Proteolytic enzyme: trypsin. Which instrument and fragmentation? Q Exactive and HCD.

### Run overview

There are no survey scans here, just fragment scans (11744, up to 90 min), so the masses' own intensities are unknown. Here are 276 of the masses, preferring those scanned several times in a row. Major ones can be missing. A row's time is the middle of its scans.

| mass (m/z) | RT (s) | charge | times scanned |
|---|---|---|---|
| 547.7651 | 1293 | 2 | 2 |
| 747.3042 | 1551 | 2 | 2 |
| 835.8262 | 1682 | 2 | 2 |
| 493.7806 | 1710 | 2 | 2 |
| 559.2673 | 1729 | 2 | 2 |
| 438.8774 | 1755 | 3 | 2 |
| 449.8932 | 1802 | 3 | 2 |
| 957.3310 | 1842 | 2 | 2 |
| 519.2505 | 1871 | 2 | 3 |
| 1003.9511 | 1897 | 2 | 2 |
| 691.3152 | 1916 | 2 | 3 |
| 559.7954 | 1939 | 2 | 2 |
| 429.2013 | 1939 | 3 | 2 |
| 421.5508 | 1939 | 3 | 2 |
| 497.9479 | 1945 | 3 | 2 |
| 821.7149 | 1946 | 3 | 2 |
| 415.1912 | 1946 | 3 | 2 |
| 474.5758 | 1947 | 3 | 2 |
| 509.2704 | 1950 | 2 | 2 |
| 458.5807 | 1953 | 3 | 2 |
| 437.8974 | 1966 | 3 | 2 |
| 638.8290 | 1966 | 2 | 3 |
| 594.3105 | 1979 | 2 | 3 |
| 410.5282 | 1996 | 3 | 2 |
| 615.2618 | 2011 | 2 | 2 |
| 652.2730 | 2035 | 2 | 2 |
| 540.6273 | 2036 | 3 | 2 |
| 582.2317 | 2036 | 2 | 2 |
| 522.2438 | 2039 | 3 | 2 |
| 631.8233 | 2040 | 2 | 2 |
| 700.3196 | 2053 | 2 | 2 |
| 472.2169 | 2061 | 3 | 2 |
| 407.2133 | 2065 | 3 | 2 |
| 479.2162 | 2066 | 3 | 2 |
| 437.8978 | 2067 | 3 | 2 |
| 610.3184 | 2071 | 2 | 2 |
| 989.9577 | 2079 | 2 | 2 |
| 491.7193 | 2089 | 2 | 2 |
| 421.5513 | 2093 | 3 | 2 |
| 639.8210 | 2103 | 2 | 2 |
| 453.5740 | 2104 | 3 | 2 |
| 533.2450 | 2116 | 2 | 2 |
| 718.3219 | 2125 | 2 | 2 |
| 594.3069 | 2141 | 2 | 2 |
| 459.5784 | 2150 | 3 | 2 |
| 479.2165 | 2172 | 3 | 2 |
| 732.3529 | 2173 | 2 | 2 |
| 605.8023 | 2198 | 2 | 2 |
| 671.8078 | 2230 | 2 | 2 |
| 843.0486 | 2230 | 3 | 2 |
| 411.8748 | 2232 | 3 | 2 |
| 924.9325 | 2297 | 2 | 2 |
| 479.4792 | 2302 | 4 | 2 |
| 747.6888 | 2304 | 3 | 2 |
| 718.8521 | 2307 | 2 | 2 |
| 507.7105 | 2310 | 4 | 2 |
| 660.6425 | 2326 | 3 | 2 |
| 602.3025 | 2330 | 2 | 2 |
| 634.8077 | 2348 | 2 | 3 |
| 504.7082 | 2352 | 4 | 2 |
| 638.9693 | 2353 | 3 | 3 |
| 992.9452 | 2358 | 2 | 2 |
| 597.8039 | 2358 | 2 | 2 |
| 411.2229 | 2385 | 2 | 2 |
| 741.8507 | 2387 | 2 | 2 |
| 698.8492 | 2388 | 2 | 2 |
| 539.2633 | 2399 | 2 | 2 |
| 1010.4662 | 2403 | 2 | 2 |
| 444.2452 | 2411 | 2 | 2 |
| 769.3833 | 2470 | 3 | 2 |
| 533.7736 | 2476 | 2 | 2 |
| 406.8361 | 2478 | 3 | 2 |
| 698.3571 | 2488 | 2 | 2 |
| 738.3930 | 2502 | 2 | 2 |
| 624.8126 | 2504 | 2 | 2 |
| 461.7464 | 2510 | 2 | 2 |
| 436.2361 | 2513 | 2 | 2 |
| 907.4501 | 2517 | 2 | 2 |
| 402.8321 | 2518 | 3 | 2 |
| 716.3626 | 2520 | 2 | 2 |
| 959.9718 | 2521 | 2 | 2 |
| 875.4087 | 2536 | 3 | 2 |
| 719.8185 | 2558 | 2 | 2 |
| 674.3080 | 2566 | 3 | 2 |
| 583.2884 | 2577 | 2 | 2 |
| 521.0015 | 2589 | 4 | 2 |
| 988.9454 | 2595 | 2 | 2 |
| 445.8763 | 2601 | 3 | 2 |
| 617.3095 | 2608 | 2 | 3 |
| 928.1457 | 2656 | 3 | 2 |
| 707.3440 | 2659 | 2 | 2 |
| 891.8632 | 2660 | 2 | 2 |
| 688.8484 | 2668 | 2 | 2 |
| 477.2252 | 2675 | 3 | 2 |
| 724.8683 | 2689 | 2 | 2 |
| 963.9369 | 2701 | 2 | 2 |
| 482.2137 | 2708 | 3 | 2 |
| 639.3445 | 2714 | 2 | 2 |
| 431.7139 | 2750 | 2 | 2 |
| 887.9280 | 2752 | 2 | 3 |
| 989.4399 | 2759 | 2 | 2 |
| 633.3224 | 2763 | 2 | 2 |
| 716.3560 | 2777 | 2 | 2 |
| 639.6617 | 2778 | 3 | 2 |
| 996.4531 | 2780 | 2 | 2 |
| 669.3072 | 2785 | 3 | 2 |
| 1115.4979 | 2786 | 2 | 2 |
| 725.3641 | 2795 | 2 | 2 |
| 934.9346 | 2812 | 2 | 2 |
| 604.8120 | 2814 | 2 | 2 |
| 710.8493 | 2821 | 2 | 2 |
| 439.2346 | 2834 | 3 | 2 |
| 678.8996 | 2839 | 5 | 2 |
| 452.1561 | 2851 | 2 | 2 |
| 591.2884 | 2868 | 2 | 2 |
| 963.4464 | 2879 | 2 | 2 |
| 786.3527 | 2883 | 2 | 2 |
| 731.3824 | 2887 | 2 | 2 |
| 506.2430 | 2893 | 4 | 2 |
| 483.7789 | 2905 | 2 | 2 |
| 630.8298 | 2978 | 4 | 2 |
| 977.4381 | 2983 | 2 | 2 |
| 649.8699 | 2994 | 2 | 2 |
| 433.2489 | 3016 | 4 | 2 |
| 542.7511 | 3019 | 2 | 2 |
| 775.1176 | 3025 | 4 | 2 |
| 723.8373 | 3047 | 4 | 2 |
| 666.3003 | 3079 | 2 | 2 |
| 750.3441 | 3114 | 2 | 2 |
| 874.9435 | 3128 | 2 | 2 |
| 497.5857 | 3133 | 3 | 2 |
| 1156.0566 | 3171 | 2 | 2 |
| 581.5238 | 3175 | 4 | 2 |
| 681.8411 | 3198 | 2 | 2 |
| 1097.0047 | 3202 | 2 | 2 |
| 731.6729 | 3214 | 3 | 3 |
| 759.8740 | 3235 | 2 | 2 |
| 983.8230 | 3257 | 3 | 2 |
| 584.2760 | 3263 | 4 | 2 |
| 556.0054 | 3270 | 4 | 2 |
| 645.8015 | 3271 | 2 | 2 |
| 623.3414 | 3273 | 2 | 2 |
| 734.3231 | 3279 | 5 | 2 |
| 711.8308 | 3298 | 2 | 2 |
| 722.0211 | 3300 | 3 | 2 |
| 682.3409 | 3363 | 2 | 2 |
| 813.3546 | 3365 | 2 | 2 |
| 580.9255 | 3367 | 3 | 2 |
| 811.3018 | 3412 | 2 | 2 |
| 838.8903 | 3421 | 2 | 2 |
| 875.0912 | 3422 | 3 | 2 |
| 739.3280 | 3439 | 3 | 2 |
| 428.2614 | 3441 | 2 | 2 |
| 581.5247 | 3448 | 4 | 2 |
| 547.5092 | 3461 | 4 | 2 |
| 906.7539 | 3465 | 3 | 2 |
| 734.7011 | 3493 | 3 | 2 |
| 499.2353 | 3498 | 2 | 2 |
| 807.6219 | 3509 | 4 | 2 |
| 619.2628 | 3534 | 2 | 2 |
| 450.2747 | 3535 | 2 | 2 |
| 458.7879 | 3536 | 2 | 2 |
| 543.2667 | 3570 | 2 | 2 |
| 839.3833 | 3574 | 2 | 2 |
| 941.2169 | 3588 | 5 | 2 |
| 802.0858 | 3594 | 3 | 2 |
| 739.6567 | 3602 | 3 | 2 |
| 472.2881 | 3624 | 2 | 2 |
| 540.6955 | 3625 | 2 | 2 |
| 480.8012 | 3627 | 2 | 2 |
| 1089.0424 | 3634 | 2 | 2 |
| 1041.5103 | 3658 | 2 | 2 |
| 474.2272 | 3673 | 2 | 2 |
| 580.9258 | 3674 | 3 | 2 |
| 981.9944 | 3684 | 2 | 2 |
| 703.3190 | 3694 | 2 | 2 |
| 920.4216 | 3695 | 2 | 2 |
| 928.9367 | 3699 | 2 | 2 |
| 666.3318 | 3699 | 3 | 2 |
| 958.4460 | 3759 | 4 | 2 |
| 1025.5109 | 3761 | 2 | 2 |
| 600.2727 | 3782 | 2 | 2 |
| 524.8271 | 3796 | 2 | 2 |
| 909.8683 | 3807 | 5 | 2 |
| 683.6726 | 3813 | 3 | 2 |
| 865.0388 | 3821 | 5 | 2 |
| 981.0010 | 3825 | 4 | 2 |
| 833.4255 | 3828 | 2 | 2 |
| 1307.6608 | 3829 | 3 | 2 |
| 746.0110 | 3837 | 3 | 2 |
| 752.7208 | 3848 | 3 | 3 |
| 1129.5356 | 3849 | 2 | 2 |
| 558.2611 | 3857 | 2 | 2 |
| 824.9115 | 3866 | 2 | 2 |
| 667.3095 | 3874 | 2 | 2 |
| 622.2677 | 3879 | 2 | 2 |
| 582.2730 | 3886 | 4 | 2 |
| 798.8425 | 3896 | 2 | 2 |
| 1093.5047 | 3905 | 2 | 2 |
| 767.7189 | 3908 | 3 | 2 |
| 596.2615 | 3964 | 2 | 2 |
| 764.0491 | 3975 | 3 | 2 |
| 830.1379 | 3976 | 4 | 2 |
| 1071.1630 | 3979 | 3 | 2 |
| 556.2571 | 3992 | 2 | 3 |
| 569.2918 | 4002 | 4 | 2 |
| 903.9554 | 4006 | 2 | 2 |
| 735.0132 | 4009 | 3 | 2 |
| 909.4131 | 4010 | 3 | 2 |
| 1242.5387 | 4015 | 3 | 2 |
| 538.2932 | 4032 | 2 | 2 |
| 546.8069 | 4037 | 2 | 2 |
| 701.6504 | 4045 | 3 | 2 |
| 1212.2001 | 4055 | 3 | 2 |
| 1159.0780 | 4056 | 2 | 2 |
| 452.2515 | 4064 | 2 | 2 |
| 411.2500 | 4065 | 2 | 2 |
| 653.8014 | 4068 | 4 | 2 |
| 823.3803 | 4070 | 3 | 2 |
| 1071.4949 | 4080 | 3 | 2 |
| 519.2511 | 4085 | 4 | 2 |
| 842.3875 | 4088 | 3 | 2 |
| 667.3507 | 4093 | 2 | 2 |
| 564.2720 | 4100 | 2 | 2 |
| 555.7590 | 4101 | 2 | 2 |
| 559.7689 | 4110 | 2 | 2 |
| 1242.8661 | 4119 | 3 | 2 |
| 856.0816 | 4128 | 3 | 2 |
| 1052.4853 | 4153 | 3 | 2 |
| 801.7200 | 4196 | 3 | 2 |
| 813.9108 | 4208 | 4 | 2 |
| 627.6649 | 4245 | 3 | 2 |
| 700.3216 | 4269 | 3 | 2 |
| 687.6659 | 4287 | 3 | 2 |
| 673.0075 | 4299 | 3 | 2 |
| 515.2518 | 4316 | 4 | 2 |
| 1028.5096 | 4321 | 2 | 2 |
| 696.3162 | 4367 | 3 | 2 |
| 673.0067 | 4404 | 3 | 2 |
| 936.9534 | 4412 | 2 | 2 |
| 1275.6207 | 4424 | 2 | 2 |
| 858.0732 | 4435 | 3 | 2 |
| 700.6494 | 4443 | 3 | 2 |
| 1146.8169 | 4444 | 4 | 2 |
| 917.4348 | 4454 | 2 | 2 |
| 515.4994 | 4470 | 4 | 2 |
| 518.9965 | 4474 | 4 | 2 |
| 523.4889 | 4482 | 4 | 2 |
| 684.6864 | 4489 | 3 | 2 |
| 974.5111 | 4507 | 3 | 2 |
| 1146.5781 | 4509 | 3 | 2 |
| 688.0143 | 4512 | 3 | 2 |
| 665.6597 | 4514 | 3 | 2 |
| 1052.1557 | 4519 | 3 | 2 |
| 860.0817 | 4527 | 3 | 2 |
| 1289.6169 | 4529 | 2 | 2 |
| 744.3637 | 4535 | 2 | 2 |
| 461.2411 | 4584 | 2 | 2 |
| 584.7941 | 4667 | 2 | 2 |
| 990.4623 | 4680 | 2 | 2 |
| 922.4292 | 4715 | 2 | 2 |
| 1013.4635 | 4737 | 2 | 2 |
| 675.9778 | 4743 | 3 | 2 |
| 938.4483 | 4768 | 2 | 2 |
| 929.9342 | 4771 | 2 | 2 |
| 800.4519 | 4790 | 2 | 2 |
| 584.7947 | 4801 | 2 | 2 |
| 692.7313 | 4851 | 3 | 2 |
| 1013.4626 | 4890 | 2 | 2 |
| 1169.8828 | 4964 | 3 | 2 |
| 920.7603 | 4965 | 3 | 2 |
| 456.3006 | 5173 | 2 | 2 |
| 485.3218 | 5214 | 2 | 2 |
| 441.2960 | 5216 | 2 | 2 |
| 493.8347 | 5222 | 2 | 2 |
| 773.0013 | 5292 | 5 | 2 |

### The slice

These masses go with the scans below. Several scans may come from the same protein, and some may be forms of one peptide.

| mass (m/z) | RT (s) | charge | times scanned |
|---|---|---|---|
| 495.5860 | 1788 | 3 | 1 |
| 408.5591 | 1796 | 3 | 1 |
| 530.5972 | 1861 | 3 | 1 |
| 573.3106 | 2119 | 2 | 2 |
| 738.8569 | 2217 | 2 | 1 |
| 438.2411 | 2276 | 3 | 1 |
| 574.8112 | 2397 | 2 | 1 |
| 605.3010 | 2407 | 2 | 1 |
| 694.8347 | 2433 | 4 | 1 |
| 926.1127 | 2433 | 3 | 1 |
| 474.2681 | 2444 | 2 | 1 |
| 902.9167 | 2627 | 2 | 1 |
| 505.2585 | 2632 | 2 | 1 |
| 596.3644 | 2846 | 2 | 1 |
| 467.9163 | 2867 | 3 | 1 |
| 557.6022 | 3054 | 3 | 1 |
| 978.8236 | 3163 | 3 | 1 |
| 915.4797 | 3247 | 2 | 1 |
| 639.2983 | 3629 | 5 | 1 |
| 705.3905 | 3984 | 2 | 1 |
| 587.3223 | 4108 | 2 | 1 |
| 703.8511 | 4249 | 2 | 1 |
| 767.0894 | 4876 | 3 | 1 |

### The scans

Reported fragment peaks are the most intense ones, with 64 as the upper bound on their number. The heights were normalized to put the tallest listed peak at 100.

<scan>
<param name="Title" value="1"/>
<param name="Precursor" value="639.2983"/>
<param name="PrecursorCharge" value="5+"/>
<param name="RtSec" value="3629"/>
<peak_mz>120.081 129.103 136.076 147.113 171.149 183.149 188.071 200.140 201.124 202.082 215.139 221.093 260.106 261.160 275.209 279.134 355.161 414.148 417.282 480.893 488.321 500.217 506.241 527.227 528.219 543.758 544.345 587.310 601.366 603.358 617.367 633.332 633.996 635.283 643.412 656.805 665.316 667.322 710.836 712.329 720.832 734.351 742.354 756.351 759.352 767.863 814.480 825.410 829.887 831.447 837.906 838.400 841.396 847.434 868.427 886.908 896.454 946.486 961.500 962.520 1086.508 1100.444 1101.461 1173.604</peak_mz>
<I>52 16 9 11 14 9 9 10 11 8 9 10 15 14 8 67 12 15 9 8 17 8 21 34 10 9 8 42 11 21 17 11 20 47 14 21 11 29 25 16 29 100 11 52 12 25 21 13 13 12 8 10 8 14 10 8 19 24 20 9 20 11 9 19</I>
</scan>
Sequence: VC[+57.0215]KGEFDHLPEQAFNSC[+57.0215]GGLDDVEAAAKK
Estimated probability: 0.99
Peak annotations: imm F (120.081), y1-H2O (129.103), y1 (147.113), AK internal (200.140), NS internal (202.082), b2 (260.106), y2 (275.209), PEQ internal (355.161), y4 (417.282), b12+++ (480.893), y5 (488.321), b9++ (543.758), y12++ (587.310), y6 (617.367), b11++ (656.805), y13++ (667.322), y14++ (710.836), b12-NH3++ (712.329), b12++ (720.832), b13++ (756.351), y15-NH3++ (759.352), y15++ (767.863), b14++ (829.887), y8 (831.447), y16++ (841.396), b15++ (886.908), y9 (946.486), b9 (1086.508), y12 (1173.604)

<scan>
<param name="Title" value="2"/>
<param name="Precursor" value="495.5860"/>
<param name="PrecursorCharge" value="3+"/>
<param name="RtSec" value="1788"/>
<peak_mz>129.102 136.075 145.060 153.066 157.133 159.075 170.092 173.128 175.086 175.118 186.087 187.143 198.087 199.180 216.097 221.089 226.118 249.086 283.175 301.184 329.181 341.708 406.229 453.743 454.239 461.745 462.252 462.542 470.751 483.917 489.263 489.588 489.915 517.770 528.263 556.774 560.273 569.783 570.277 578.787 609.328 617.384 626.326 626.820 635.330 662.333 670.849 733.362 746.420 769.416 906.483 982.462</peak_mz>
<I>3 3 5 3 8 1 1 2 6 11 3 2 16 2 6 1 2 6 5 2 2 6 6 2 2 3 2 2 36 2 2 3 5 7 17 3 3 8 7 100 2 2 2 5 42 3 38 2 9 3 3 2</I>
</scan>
Sequence: GSAITDEELHTRR
Estimated probability: 0.99
Peak annotations: b2 (145.060), SA internal (159.075), y1 (175.118), b3-H2O (198.087), b3 (216.097), a4 (301.184), b4 (329.181), y5++ (341.708), y6++ (406.229), y7-H2O++ (461.745), y7++ (470.751), y8++ (528.263), y9-H2O++ (569.783), y9-NH3++ (570.277), y9++ (578.787), y10-H2O++ (626.326), y10-NH3++ (626.820), y10++ (635.330), y11-NH3++ (662.333), y11++ (670.849)

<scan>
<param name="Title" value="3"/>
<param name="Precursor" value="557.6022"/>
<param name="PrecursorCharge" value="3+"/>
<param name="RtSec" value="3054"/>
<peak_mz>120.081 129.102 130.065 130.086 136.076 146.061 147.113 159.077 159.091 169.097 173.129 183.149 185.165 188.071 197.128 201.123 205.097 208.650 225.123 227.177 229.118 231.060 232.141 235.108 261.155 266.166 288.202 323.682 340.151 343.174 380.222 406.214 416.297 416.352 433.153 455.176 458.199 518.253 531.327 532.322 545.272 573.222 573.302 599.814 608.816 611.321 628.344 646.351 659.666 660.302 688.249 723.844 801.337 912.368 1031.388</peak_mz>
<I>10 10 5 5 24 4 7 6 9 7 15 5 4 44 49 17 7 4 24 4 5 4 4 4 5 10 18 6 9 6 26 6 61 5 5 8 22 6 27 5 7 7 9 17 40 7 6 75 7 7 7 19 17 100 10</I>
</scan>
Sequence: [-17.0265]-QLDDARDDIDDLRK
Estimated probability: 0.99
Peak annotations: y1-H2O (129.102), y1-NH3 (130.086), y1 (147.113), a2 (197.128), LD-CO internal (201.123), y3++ (208.650), b2 (225.123), LD internal (229.118), DD internal (231.060), y4++ (266.166), y5++ (323.682), b3 (340.151), DAR internal (343.174), y6++ (380.222), y3 (416.297), b4 (455.176), DDAR internal (458.199), y4 (531.327), y9++ (573.302), y10-H2O++ (599.814), y10++ (608.816), y5-H2O (628.344), y5 (646.351), y12++ (723.844), b8 (912.368)

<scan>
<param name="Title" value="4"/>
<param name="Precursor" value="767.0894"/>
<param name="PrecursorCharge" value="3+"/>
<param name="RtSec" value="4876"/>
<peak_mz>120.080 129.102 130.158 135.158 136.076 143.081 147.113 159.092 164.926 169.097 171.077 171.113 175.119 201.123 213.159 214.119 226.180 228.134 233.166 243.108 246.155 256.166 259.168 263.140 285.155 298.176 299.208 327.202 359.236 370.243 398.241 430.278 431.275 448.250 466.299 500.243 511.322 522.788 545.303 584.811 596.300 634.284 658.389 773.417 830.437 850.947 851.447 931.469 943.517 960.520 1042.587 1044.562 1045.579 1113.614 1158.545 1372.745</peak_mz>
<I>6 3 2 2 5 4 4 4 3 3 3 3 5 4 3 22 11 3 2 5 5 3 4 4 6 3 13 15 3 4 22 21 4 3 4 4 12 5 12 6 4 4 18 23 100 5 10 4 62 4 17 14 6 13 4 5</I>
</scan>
Sequence: AAAIALSESLSTAAVIGDLDALAR
Estimated probability: 0.99
Peak annotations: b2 (143.081), AV internal (171.113), y1 (175.119), LS internal (201.123), VI internal (213.159), b3 (214.119), y2 (246.155), AAI internal (256.166), a4 (299.208), b4 (327.202), y3 (359.236), a5 (370.243), b5 (398.241), y4 (430.278), b6 (511.322), y5 (545.303), y6 (658.389), y7 (773.417), y8 (830.437), y17++ (851.447), y9 (943.517), y10 (1042.587), y11 (1113.614), y14 (1372.745)

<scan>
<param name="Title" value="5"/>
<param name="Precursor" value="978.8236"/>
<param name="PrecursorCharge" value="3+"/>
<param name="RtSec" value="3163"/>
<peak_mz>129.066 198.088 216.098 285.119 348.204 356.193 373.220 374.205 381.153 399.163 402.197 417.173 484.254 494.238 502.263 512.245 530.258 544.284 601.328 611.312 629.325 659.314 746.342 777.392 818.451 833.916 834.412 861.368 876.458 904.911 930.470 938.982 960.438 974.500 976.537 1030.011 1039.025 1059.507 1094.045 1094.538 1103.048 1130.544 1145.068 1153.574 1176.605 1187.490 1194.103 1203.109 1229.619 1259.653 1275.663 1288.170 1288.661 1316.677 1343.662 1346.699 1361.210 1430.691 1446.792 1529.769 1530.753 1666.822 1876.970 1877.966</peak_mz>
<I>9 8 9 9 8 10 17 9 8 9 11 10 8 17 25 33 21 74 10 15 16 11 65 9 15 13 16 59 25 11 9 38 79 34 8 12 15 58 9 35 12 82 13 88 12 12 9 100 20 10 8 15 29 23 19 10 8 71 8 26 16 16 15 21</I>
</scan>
Sequence: GASSGGIVTQEAPIHVSNVAVVDSDGNPTR
Estimated probability: 0.99
Peak annotations: b2 (129.066), b3-H2O (198.088), b3 (216.098), b4-H2O (285.119), PIH internal (348.204), y3-NH3 (356.193), y3 (373.220), b6-H2O (399.163), b6 (417.173), a7 (502.263), b7-H2O (512.245), b7 (530.258), y5 (544.284), a8 (601.328), b8-H2O (611.312), b8 (629.325), y6 (659.314), y7 (746.342), y16++ (833.916), y16++ 13C (834.412), y8 (861.368), y18-NH3++ (930.470), y18++ (938.982), y9 (960.438), y19++ (974.500), y20-H2O++ (1030.011), y20++ (1039.025), y10 (1059.507), y21-H2O++ (1094.045), y21-NH3++ (1094.538), y21++ (1103.048), y11 (1130.544), y22-NH3++ (1145.068), y22++ (1153.574), y23-H2O++ (1194.103), y23++ (1203.109), y12 (1229.619), y24++ (1259.653), y25++ (1288.170), y25++ 13C (1288.661), y26++ (1316.677), y13 (1343.662), y14 (1430.691), y15 (1529.769), y16 (1666.822), y18 (1876.970), y18 13C (1877.966)

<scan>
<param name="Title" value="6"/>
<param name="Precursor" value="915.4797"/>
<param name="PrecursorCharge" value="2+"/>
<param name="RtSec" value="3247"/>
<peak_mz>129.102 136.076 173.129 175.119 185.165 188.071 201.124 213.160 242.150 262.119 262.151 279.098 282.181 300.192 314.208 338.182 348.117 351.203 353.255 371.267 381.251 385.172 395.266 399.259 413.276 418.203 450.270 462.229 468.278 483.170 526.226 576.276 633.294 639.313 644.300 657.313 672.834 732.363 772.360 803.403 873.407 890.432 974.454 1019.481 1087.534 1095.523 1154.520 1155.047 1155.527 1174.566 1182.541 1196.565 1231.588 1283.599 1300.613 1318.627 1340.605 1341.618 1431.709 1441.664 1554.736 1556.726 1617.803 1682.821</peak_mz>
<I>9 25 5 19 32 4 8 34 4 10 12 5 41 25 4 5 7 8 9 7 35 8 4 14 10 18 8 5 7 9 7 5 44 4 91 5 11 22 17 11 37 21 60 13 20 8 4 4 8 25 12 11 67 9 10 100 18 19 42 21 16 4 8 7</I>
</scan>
Sequence: VLSVISGSLTTQPEGADR
Estimated probability: 0.99
Peak annotations: LS-CO internal (173.129), y1 (175.119), a2 (185.165), LS internal (201.124), b2 (213.160), b3-H2O (282.181), b3 (300.192), a4 (371.267), b4-H2O (381.251), b4 (399.259), LSVI internal (413.276), y4 (418.203), y6 (644.300), y7 (772.360), y8 (873.407), y9 (974.454), y10 (1087.534), y11 (1174.566), y12 (1231.588), y13-H2O (1300.613), y13 (1318.627), y14 (1431.709), y16 (1617.803)

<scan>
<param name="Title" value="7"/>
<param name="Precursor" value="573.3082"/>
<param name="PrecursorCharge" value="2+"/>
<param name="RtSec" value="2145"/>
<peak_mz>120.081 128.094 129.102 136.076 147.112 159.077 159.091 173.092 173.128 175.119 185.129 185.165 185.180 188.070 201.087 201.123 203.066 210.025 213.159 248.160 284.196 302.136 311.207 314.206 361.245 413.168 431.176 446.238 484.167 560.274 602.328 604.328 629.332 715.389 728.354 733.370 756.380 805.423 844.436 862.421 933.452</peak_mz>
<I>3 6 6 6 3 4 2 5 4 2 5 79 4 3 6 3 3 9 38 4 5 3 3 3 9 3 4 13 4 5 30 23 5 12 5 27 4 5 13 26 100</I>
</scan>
Sequence: VLAEEGADLTK
Estimated probability: 0.99
Peak annotations: y1-H2O (129.102), y1 (147.112), AE-CO internal (173.092), LA internal (185.129), a2 (185.165), AE internal (201.087), b2 (213.159), y2 (248.160), b3 (284.196), y3 (361.245), y6 (604.328), y7 (733.370), y8 (862.421), y9 (933.452)

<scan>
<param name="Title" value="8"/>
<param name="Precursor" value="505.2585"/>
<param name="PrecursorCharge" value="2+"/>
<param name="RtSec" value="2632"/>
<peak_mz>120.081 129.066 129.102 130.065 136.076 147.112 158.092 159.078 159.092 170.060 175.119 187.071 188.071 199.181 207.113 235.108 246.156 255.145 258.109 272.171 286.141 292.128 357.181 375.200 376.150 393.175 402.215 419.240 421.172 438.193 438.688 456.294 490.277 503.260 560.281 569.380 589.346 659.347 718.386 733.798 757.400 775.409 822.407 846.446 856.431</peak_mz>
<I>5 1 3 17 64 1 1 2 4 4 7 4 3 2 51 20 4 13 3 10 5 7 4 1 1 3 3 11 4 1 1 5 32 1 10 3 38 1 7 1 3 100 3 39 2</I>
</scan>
Sequence: YAGEVAFPR
Estimated probability: 0.99
Peak annotations: imm F (120.081), AG internal (129.066), imm Y (136.076), y1-NH3 (158.092), y1 (175.119), GE internal (187.071), a2 (207.113), b2 (235.108), y2-NH3 (255.145), AGE internal (258.109), y2 (272.171), GEV internal (286.141), b3 (292.128), a4 (393.175), y3-NH3 (402.215), y3 (419.240), b4 (421.172), y4 (490.277), y5 (589.346), y6 (718.386), y7-H2O (757.400), y7 (775.409), y8 (846.446)

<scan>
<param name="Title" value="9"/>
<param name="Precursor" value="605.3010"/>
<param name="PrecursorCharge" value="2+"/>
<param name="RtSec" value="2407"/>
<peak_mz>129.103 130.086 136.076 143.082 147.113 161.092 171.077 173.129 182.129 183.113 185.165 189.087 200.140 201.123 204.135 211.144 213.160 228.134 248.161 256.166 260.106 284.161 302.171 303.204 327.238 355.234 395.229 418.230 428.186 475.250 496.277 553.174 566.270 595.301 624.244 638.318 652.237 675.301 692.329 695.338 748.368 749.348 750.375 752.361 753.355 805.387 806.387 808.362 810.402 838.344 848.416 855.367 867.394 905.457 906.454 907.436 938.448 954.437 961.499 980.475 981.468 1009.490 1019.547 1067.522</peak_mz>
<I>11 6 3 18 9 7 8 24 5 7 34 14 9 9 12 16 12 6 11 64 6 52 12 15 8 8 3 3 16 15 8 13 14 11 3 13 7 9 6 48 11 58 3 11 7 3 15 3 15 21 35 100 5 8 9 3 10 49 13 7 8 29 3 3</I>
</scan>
Sequence: AALVC[+57.0215]GYGDVGK
Estimated probability: 0.99
Peak annotations: y1-H2O (129.103), y1-NH3 (130.086), imm Y (136.076), b2 (143.082), y1 (147.113), LV-CO internal (185.165), y2 (204.135), LV internal (213.160), b3 (256.166), VC[+57.0215] internal (260.106), y3 (303.204), a4 (327.238), b4 (355.234), y4 (418.230), y8++ (428.186), y5 (475.250), y6 (638.318), y7 (695.338), y8-NH3 (838.344), y8 (855.367), y9 (954.437), y10 (1067.522)

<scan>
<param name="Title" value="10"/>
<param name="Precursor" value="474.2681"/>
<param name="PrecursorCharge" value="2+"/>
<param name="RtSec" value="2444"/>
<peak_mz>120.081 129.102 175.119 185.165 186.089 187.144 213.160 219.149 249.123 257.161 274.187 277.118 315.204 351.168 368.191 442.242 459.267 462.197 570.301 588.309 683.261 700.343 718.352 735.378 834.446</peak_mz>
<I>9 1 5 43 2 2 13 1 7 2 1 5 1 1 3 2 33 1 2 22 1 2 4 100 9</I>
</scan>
Sequence: LVFEGQVR
Estimated probability: 0.99
Peak annotations: imm F (120.081), y1 (175.119), a2 (185.165), GQ internal (186.089), b2 (213.160), FE-CO internal (249.123), y2-NH3 (257.161), y2 (274.187), FE internal (277.118), y6++ (368.191), y4-NH3 (442.242), y4 (459.267), FEGQ internal (462.197), y5-H2O (570.301), y5 (588.309), y6-NH3 (718.352), y6 (735.378), y7 (834.446)

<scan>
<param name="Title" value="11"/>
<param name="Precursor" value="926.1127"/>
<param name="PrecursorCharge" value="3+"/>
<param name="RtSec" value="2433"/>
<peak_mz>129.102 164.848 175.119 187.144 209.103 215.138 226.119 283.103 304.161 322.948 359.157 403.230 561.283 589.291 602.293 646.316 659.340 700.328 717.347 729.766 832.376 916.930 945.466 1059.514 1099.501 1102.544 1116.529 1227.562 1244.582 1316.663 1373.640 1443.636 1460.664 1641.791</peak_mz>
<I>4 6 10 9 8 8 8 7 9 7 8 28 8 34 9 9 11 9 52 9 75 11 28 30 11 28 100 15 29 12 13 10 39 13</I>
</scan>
Sequence: DKDTGKEQSITISEQGNLDQGEVER
Estimated probability: 0.98
Peak annotations: y1 (175.119), IT-CO internal (187.144), IT internal (215.138), b2-H2O (226.119), y2 (304.161), b3 (359.157), y3 (403.230), y5 (589.291), b11++ (602.293), y6-NH3 (700.328), y6 (717.347), y7 (832.376), y8 (945.466), y9 (1059.514), y10-NH3 (1099.501), b10 (1102.544), y10 (1116.529), y11-NH3 (1227.562), y11 (1244.582), b12 (1316.663), y12 (1373.640), y13-NH3 (1443.636), y13 (1460.664)

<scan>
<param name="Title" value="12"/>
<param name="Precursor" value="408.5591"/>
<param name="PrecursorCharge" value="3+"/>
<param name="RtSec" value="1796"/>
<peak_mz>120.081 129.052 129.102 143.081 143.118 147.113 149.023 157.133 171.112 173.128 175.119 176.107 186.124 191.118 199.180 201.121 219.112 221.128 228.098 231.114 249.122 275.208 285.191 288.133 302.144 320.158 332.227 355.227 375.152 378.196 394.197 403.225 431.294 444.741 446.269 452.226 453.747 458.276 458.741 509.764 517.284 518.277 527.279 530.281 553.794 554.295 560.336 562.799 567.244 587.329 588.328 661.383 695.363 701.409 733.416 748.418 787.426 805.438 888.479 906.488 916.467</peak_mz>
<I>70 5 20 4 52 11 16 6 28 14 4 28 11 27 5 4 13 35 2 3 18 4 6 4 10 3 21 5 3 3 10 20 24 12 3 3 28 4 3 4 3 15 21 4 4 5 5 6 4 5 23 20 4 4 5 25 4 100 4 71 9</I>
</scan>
Sequence: VAFTGSTEVGKK
Estimated probability: 0.99
Peak annotations: imm F (120.081), y1-H2O (129.102), a2 (143.118), y1 (147.113), b2 (171.112), GK internal (186.124), AF-CO internal (191.118), AF internal (219.112), FT-CO internal (221.128), FT-H2O internal (231.114), FT internal (249.122), y2 (275.208), VGK internal (285.191), AFT internal (320.158), y3 (332.227), GSTE internal (375.152), y8++ (403.225), y4 (431.294), y9-H2O++ (444.741), y9++ (453.747), y10-H2O++ (518.277), y10++ (527.279), b11-H2O++ (530.281), y11-H2O++ (553.794), y11-NH3++ (554.295), y5 (560.336), y11++ (562.799), y6 (661.383), y7 (748.418), y8-H2O (787.426), y8 (805.438), y9-H2O (888.479), y9 (906.488)

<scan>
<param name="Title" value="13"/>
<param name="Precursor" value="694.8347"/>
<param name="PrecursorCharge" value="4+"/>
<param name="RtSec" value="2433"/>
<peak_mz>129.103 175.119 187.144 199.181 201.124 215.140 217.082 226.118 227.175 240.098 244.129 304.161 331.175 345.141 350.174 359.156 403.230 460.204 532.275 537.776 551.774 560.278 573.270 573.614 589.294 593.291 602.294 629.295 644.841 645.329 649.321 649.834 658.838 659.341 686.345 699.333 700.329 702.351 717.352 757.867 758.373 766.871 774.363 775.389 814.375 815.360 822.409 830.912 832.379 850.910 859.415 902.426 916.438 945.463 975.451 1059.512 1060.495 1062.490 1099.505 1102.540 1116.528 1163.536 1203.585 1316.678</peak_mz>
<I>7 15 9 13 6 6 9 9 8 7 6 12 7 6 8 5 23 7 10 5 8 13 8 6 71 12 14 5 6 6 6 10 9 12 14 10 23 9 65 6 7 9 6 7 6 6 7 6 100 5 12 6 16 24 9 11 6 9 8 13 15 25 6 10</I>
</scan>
Same neutral mass as scan 11, at another charge and at about the same time. The peaks in common include scan 11's y2, y3, y5, y6, y7, y8, y9 and y10.
Sequence: DKDTGKEQSITISEQGNLDQGEVER
Estimated probability: 0.98
Peak annotations: y1 (175.119), IT-CO internal (187.144), SI internal (201.124), IT internal (215.140), DT internal (217.082), b2-H2O (226.118), b2 (244.129), y2 (304.161), EQS internal (345.141), y6-H2O++ (350.174), b3 (359.156), y3 (403.230), b4 (460.204), y4 (532.275), b10++ (551.774), y5 (589.294), b11-H2O++ (593.291), b11++ (602.294), b12-H2O++ (649.834), b12++ (658.838), b12++ 13C (659.341), y6-NH3 (700.329), b13++ (702.351), y6 (717.352), b14-H2O++ (757.867), b14-H2O++ 13C (758.373), b14++ (766.871), b7 (774.363), y7-H2O (814.375), y7-NH3 (815.360), b15++ (830.912), y7 (832.379), b16-NH3++ (850.910), b16++ (859.415), b8 (902.426), b17++ (916.438), y8 (945.463), y9 (1059.512), y10-NH3 (1099.505), b10 (1102.540), y10 (1116.528), b11 (1203.585), b12 (1316.678)

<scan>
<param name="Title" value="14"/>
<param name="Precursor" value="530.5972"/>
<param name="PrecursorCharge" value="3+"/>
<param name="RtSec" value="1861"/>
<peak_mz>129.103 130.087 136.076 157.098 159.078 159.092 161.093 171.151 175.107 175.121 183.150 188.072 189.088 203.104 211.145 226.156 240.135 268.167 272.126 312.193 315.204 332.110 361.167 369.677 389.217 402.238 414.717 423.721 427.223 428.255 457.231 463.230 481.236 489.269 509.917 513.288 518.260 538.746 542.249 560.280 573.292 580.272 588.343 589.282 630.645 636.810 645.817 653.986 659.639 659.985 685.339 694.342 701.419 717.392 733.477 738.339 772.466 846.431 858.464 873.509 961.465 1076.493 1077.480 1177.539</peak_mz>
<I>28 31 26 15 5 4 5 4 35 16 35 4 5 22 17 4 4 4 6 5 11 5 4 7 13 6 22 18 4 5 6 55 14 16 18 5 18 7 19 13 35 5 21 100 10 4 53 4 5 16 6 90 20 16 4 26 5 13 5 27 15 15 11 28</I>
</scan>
Sequence: TTPLTDDEKAEVDR
Estimated probability: 0.90
Peak annotations: a2 (175.107), y1 (175.121), PL-CO internal (183.150), b2 (203.104), PL internal (211.145), TPL internal (312.193), TDD internal (332.110), y3 (389.217), y7-H2O++ (414.717), y7++ (423.721), PLTD internal (427.223), KAEV internal (428.255), y12+++ (463.230), y8++ (481.236), y4 (518.260), y9++ (538.746), PLTDD internal (542.249), y10-H2O++ (580.272), y11-H2O++ (636.810), y11++ (645.817), y12-H2O++ (685.339), y12++ (694.342), y6 (717.392), y7 (846.431), y8 (961.465), y9 (1076.493), y10 (1177.539)

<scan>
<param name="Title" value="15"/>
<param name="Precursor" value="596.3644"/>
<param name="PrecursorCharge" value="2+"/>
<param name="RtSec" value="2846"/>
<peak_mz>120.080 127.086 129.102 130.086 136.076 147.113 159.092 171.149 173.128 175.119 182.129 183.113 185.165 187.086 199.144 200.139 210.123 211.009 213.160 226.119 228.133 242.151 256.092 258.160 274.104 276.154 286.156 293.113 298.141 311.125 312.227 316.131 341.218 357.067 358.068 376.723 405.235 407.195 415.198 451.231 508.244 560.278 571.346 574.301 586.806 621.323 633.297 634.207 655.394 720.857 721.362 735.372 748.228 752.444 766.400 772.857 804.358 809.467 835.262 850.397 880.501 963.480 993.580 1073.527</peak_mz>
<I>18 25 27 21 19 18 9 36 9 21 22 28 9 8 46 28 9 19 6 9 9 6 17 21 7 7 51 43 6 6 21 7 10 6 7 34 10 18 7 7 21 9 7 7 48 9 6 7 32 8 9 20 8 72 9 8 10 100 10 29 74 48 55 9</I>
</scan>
Sequence: VVLAGPPAQLAR
Estimated probability: 0.99
Peak annotations: a2 (171.149), y1 (175.119), b2 (199.144), AGP internal (226.119), LAG internal (242.151), b3 (312.227), VLAG internal (341.218), y7++ (376.723), y8++ (405.235), y6 (655.394), y7 (752.444), y8 (809.467), y9 (880.501), y10 (993.580)

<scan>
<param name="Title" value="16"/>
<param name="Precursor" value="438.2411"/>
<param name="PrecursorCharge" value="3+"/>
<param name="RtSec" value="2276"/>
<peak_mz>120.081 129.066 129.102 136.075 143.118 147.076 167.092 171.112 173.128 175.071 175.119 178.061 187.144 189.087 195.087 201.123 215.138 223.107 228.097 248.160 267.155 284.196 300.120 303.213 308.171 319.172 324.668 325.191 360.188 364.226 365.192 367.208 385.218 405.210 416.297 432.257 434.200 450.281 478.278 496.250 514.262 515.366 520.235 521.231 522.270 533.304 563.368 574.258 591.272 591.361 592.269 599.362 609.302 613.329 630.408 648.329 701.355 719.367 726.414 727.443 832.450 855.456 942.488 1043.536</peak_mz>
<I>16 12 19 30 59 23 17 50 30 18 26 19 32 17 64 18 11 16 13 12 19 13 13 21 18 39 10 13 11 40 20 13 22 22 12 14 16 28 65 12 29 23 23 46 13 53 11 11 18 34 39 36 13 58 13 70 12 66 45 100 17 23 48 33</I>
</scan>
Sequence: VAVTSEIVEHTK
Estimated probability: 0.99
Peak annotations: y1-H2O (129.102), a2 (143.118), b2 (171.112), y2 (248.160), y3-H2O (367.208), y3 (385.218), y4-H2O (496.250), y4 (514.262), y9++ (522.270), y5 (613.329), y6 (726.414), y7 (855.456), y8 (942.488), y9 (1043.536)

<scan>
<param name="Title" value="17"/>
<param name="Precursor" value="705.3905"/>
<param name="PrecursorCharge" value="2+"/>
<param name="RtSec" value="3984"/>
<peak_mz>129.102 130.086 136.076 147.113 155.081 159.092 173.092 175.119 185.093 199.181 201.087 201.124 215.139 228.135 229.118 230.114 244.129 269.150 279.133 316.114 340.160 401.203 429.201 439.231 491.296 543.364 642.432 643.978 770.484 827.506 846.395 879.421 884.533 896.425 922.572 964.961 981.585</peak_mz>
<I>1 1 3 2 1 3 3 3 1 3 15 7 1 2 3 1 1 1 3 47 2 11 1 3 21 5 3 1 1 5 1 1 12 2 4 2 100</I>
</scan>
Sequence: AEDIPGGGAVAAILR
Estimated probability: 0.99
Peak annotations: PG internal (155.081), a2 (173.092), y1 (175.119), b2 (201.087), DI-CO internal (201.124), GAV internal (228.135), DI internal (229.118), b3 (316.114), PGGGA internal (340.160), a4 (401.203), b4 (429.201), PGGGAV internal (439.231), y11++ (491.296), y5 (543.364), y6 (642.432), y8 (770.484), y9 (827.506), y10 (884.533), y11 (981.585)

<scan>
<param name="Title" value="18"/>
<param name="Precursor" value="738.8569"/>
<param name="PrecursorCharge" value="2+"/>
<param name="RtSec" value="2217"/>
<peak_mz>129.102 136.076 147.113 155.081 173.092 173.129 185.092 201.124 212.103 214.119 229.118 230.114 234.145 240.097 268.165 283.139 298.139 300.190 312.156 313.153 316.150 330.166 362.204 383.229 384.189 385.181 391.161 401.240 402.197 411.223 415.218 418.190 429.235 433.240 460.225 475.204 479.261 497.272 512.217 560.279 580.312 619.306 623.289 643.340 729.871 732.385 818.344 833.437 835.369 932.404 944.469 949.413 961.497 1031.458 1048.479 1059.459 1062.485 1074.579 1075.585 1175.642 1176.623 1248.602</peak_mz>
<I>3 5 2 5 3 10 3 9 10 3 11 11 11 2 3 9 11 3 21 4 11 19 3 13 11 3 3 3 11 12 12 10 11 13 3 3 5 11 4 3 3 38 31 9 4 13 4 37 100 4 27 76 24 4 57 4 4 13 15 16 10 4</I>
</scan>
Sequence: IDTVVNPDYNGNR
Estimated probability: 0.99
Peak annotations: imm Y (136.076), a2 (201.124), NP internal (212.103), VN internal (214.119), b2 (229.118), DTV-H2O internal (298.139), TVV internal (300.190), b3-H2O (312.156), DTV internal (316.150), b3 (330.166), a4 (401.240), b4-H2O (411.223), DTVV internal (415.218), y7++ (418.190), b4 (429.235), y4 (460.225), y8++ (475.204), y5 (623.289), y7-NH3 (818.344), y7 (835.369), y8 (949.413), y9-NH3 (1031.458), y9 (1048.479), y11 (1248.602)
Likely interfering peptide: ATQTLQTLGEAQSK, charge 2, m/z 738.39; its peaks: y1 (147.113), b2 (173.092), y2 (234.145), y3 (362.204), b4 (402.197), y4 (433.240), y6 (619.306), b6 (643.340), y7 (732.385), y8 (833.437), y9 (961.497), y10 (1074.579)

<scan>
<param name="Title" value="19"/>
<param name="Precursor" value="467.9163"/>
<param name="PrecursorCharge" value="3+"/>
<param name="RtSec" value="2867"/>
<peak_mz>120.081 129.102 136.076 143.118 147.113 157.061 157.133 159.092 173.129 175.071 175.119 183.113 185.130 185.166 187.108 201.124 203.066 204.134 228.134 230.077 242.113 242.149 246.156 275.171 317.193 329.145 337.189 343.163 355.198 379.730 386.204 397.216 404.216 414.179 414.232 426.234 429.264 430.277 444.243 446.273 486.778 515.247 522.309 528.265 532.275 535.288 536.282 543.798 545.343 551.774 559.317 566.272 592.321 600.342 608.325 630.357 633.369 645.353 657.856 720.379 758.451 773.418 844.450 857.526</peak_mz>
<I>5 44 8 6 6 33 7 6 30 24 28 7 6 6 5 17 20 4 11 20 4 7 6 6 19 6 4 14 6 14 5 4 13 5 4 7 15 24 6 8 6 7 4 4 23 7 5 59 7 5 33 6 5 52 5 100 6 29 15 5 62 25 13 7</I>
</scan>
Sequence: SDLNDVKAELAAR
Estimated probability: 0.99
Peak annotations: LA-CO internal (157.133), a2 (175.071), y1 (175.119), LA internal (185.130), b2 (203.066), LN internal (228.134), ND internal (230.077), y2 (246.156), y3 (317.193), NDV internal (329.145), DLN internal (343.163), y7++ (379.730), DVKA internal (414.232), y8++ (429.264), y4 (430.277), y9++ (486.778), y10-NH3++ (535.288), y10++ (543.798), y5 (559.317), y11++ (600.342), y6 (630.357), y12++ (657.856), y7 (758.451), y8 (857.526)

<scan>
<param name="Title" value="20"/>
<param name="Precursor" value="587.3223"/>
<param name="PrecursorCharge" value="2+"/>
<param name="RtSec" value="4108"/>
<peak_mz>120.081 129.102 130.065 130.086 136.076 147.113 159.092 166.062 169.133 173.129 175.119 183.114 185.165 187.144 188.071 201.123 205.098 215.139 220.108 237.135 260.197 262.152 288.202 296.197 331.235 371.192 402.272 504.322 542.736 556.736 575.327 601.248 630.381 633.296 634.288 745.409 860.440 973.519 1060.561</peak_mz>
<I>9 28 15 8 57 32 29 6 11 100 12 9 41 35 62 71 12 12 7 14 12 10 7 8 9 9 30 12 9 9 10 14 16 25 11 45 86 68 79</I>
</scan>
Sequence: ISLDDLDAALK
Estimated probability: 0.99
Peak annotations: y1-H2O (129.102), y1-NH3 (130.086), y1 (147.113), a2 (173.129), b2-H2O (183.114), b2 (201.123), y2 (260.197), b3-H2O (296.197), y3 (331.235), LDAA internal (371.192), y4 (402.272), y6 (630.381), y7 (745.409), y8 (860.440), y9 (973.519), y10 (1060.561)

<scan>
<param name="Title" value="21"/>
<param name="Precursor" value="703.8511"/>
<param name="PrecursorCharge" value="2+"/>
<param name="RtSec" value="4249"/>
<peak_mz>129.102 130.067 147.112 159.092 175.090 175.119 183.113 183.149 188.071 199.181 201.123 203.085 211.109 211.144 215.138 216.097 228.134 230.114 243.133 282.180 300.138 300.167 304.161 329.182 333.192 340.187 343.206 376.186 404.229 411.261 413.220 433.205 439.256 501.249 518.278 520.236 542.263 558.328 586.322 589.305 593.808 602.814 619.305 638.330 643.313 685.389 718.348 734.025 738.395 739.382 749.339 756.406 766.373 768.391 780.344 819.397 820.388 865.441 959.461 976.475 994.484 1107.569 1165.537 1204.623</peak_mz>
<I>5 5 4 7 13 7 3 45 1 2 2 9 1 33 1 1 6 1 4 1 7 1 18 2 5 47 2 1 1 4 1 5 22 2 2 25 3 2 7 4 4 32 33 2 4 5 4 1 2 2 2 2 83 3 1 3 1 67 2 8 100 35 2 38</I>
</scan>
Sequence: MAPLEVFVSEER
Estimated probability: 0.99
Peak annotations: a2 (175.090), y1 (175.119), PL-CO internal (183.149), b2 (203.085), PL internal (211.144), LE-CO internal (215.138), LE internal (243.133), APL internal (282.180), b3 (300.138), y2 (304.161), PLE internal (340.187), EVF internal (376.186), b4 (413.220), y3 (433.205), PLEV internal (439.256), y4 (520.236), b5 (542.263), PLEVF internal (586.322), y10-H2O++ (593.808), y10++ (602.814), y5 (619.305), y11++ (638.330), PLEVFV internal (685.389), y6-NH3 (749.339), y6 (766.373), y7 (865.441), y8-H2O (976.475), y8 (994.484), y9 (1107.569), y10 (1204.623)

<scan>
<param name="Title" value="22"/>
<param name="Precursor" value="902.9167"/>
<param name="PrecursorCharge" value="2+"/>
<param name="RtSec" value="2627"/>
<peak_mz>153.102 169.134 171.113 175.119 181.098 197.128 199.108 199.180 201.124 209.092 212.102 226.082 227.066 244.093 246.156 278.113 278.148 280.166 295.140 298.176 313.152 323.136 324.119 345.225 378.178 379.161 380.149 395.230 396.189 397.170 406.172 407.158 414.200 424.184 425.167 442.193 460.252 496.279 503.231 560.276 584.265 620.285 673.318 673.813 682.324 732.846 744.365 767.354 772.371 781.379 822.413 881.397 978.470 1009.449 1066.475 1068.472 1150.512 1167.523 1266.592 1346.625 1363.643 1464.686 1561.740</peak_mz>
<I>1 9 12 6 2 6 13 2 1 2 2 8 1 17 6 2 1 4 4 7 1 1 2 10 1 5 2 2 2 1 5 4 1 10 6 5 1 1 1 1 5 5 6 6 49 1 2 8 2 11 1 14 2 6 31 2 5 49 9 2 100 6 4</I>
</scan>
Sequence: ENPTPVTGQNFC[+57.0215]DVAR
Estimated probability: 0.99
Peak annotations: PV-CO internal (169.134), VA internal (171.113), y1 (175.119), PT-H2O internal (181.098), PV internal (197.128), PT internal (199.108), VT internal (201.124), NP internal (212.102), b2-H2O (226.082), b2-NH3 (227.066), b2 (244.093), y2 (246.156), TPV-H2O internal (280.166), TPV internal (298.176), a3 (313.152), b3-H2O (323.136), b3-NH3 (324.119), y3 (345.225), PTPV internal (395.230), a4 (414.200), b4-H2O (424.184), b4-NH3 (425.167), b4 (442.193), y4 (460.252), PTPVT internal (496.279), y10++ (584.265), y5 (620.285), y12-H2O++ (673.318), y12-NH3++ (673.813), y12++ (682.324), y13++ (732.846), y6 (767.354), y14-H2O++ (772.371), y14++ (781.379), y7 (881.397), y8 (1009.449), y9 (1066.475), y10 (1167.523), y11 (1266.592), y12-NH3 (1346.625), y12 (1363.643), y13 (1464.686), y14 (1561.740)

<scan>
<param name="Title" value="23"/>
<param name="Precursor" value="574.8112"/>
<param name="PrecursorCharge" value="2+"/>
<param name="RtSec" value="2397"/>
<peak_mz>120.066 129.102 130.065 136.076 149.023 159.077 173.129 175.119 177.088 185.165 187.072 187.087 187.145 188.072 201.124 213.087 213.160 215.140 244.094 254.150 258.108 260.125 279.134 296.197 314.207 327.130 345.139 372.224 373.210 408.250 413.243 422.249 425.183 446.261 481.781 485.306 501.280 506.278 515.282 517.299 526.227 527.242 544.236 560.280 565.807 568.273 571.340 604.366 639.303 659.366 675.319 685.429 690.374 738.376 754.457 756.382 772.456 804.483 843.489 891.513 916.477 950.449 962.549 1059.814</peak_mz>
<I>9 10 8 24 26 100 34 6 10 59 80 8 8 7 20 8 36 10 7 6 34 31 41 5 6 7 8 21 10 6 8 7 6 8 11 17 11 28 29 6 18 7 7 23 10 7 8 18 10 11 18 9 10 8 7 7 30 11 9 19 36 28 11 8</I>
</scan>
Sequence: DAASSIKDKLT
Estimated probability: 0.99
Peak annotations: y1 (120.066), a2 (159.077), b2 (187.072), y2-H2O (215.140), b3 (258.108), b4-H2O (327.130), b4 (345.139), KDK internal (372.224), y8++ (446.261), y9++ (481.781), IKDK internal (485.306), b10-H2O++ (506.278), b10++ (515.282), y10++ (517.299), b6-H2O (527.242), parent-H2O++ (565.807), y5 (604.366), y7 (804.483), y8 (891.513), b9 (916.477), y9 (962.549)

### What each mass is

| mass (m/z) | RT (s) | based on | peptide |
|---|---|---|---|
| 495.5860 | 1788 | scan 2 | GSAITDEELHTRR |
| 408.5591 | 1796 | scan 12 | VAFTGSTEVGKK |
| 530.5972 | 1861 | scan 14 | TTPLTDDEKAEVDR |
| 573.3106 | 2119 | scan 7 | VLAEEGADLTK |
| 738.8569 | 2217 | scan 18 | IDTVVNPDYNGNR |
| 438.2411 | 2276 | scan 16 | VAVTSEIVEHTK |
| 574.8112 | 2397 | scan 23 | DAASSIKDKLT |
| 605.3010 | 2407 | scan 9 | AALVC[+57.0215]GYGDVGK |
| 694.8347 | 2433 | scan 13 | DKDTGKEQSITISEQGNLDQGEVER |
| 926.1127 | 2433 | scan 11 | DKDTGKEQSITISEQGNLDQGEVER |
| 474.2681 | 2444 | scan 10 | LVFEGQVR |
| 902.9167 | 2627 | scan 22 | ENPTPVTGQNFC[+57.0215]DVAR |
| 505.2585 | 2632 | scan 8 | YAGEVAFPR |
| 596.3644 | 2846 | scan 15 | VVLAGPPAQLAR |
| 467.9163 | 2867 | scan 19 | SDLNDVKAELAAR |
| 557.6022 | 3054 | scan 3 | [-17.0265]-QLDDARDDIDDLRK |
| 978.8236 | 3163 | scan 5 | GASSGGIVTQEAPIHVSNVAVVDSDGNPTR |
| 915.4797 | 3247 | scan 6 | VLSVISGSLTTQPEGADR |
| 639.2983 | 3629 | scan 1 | VC[+57.0215]KGEFDHLPEQAFNSC[+57.0215]GGLDDVEAAAKK |
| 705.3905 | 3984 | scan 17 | AEDIPGGGAVAAILR |
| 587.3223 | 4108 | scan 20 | ISLDDLDAALK |
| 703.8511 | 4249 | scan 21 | MAPLEVFVSEER |
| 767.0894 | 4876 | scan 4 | AAAIALSESLSTAAVIGDLDALAR |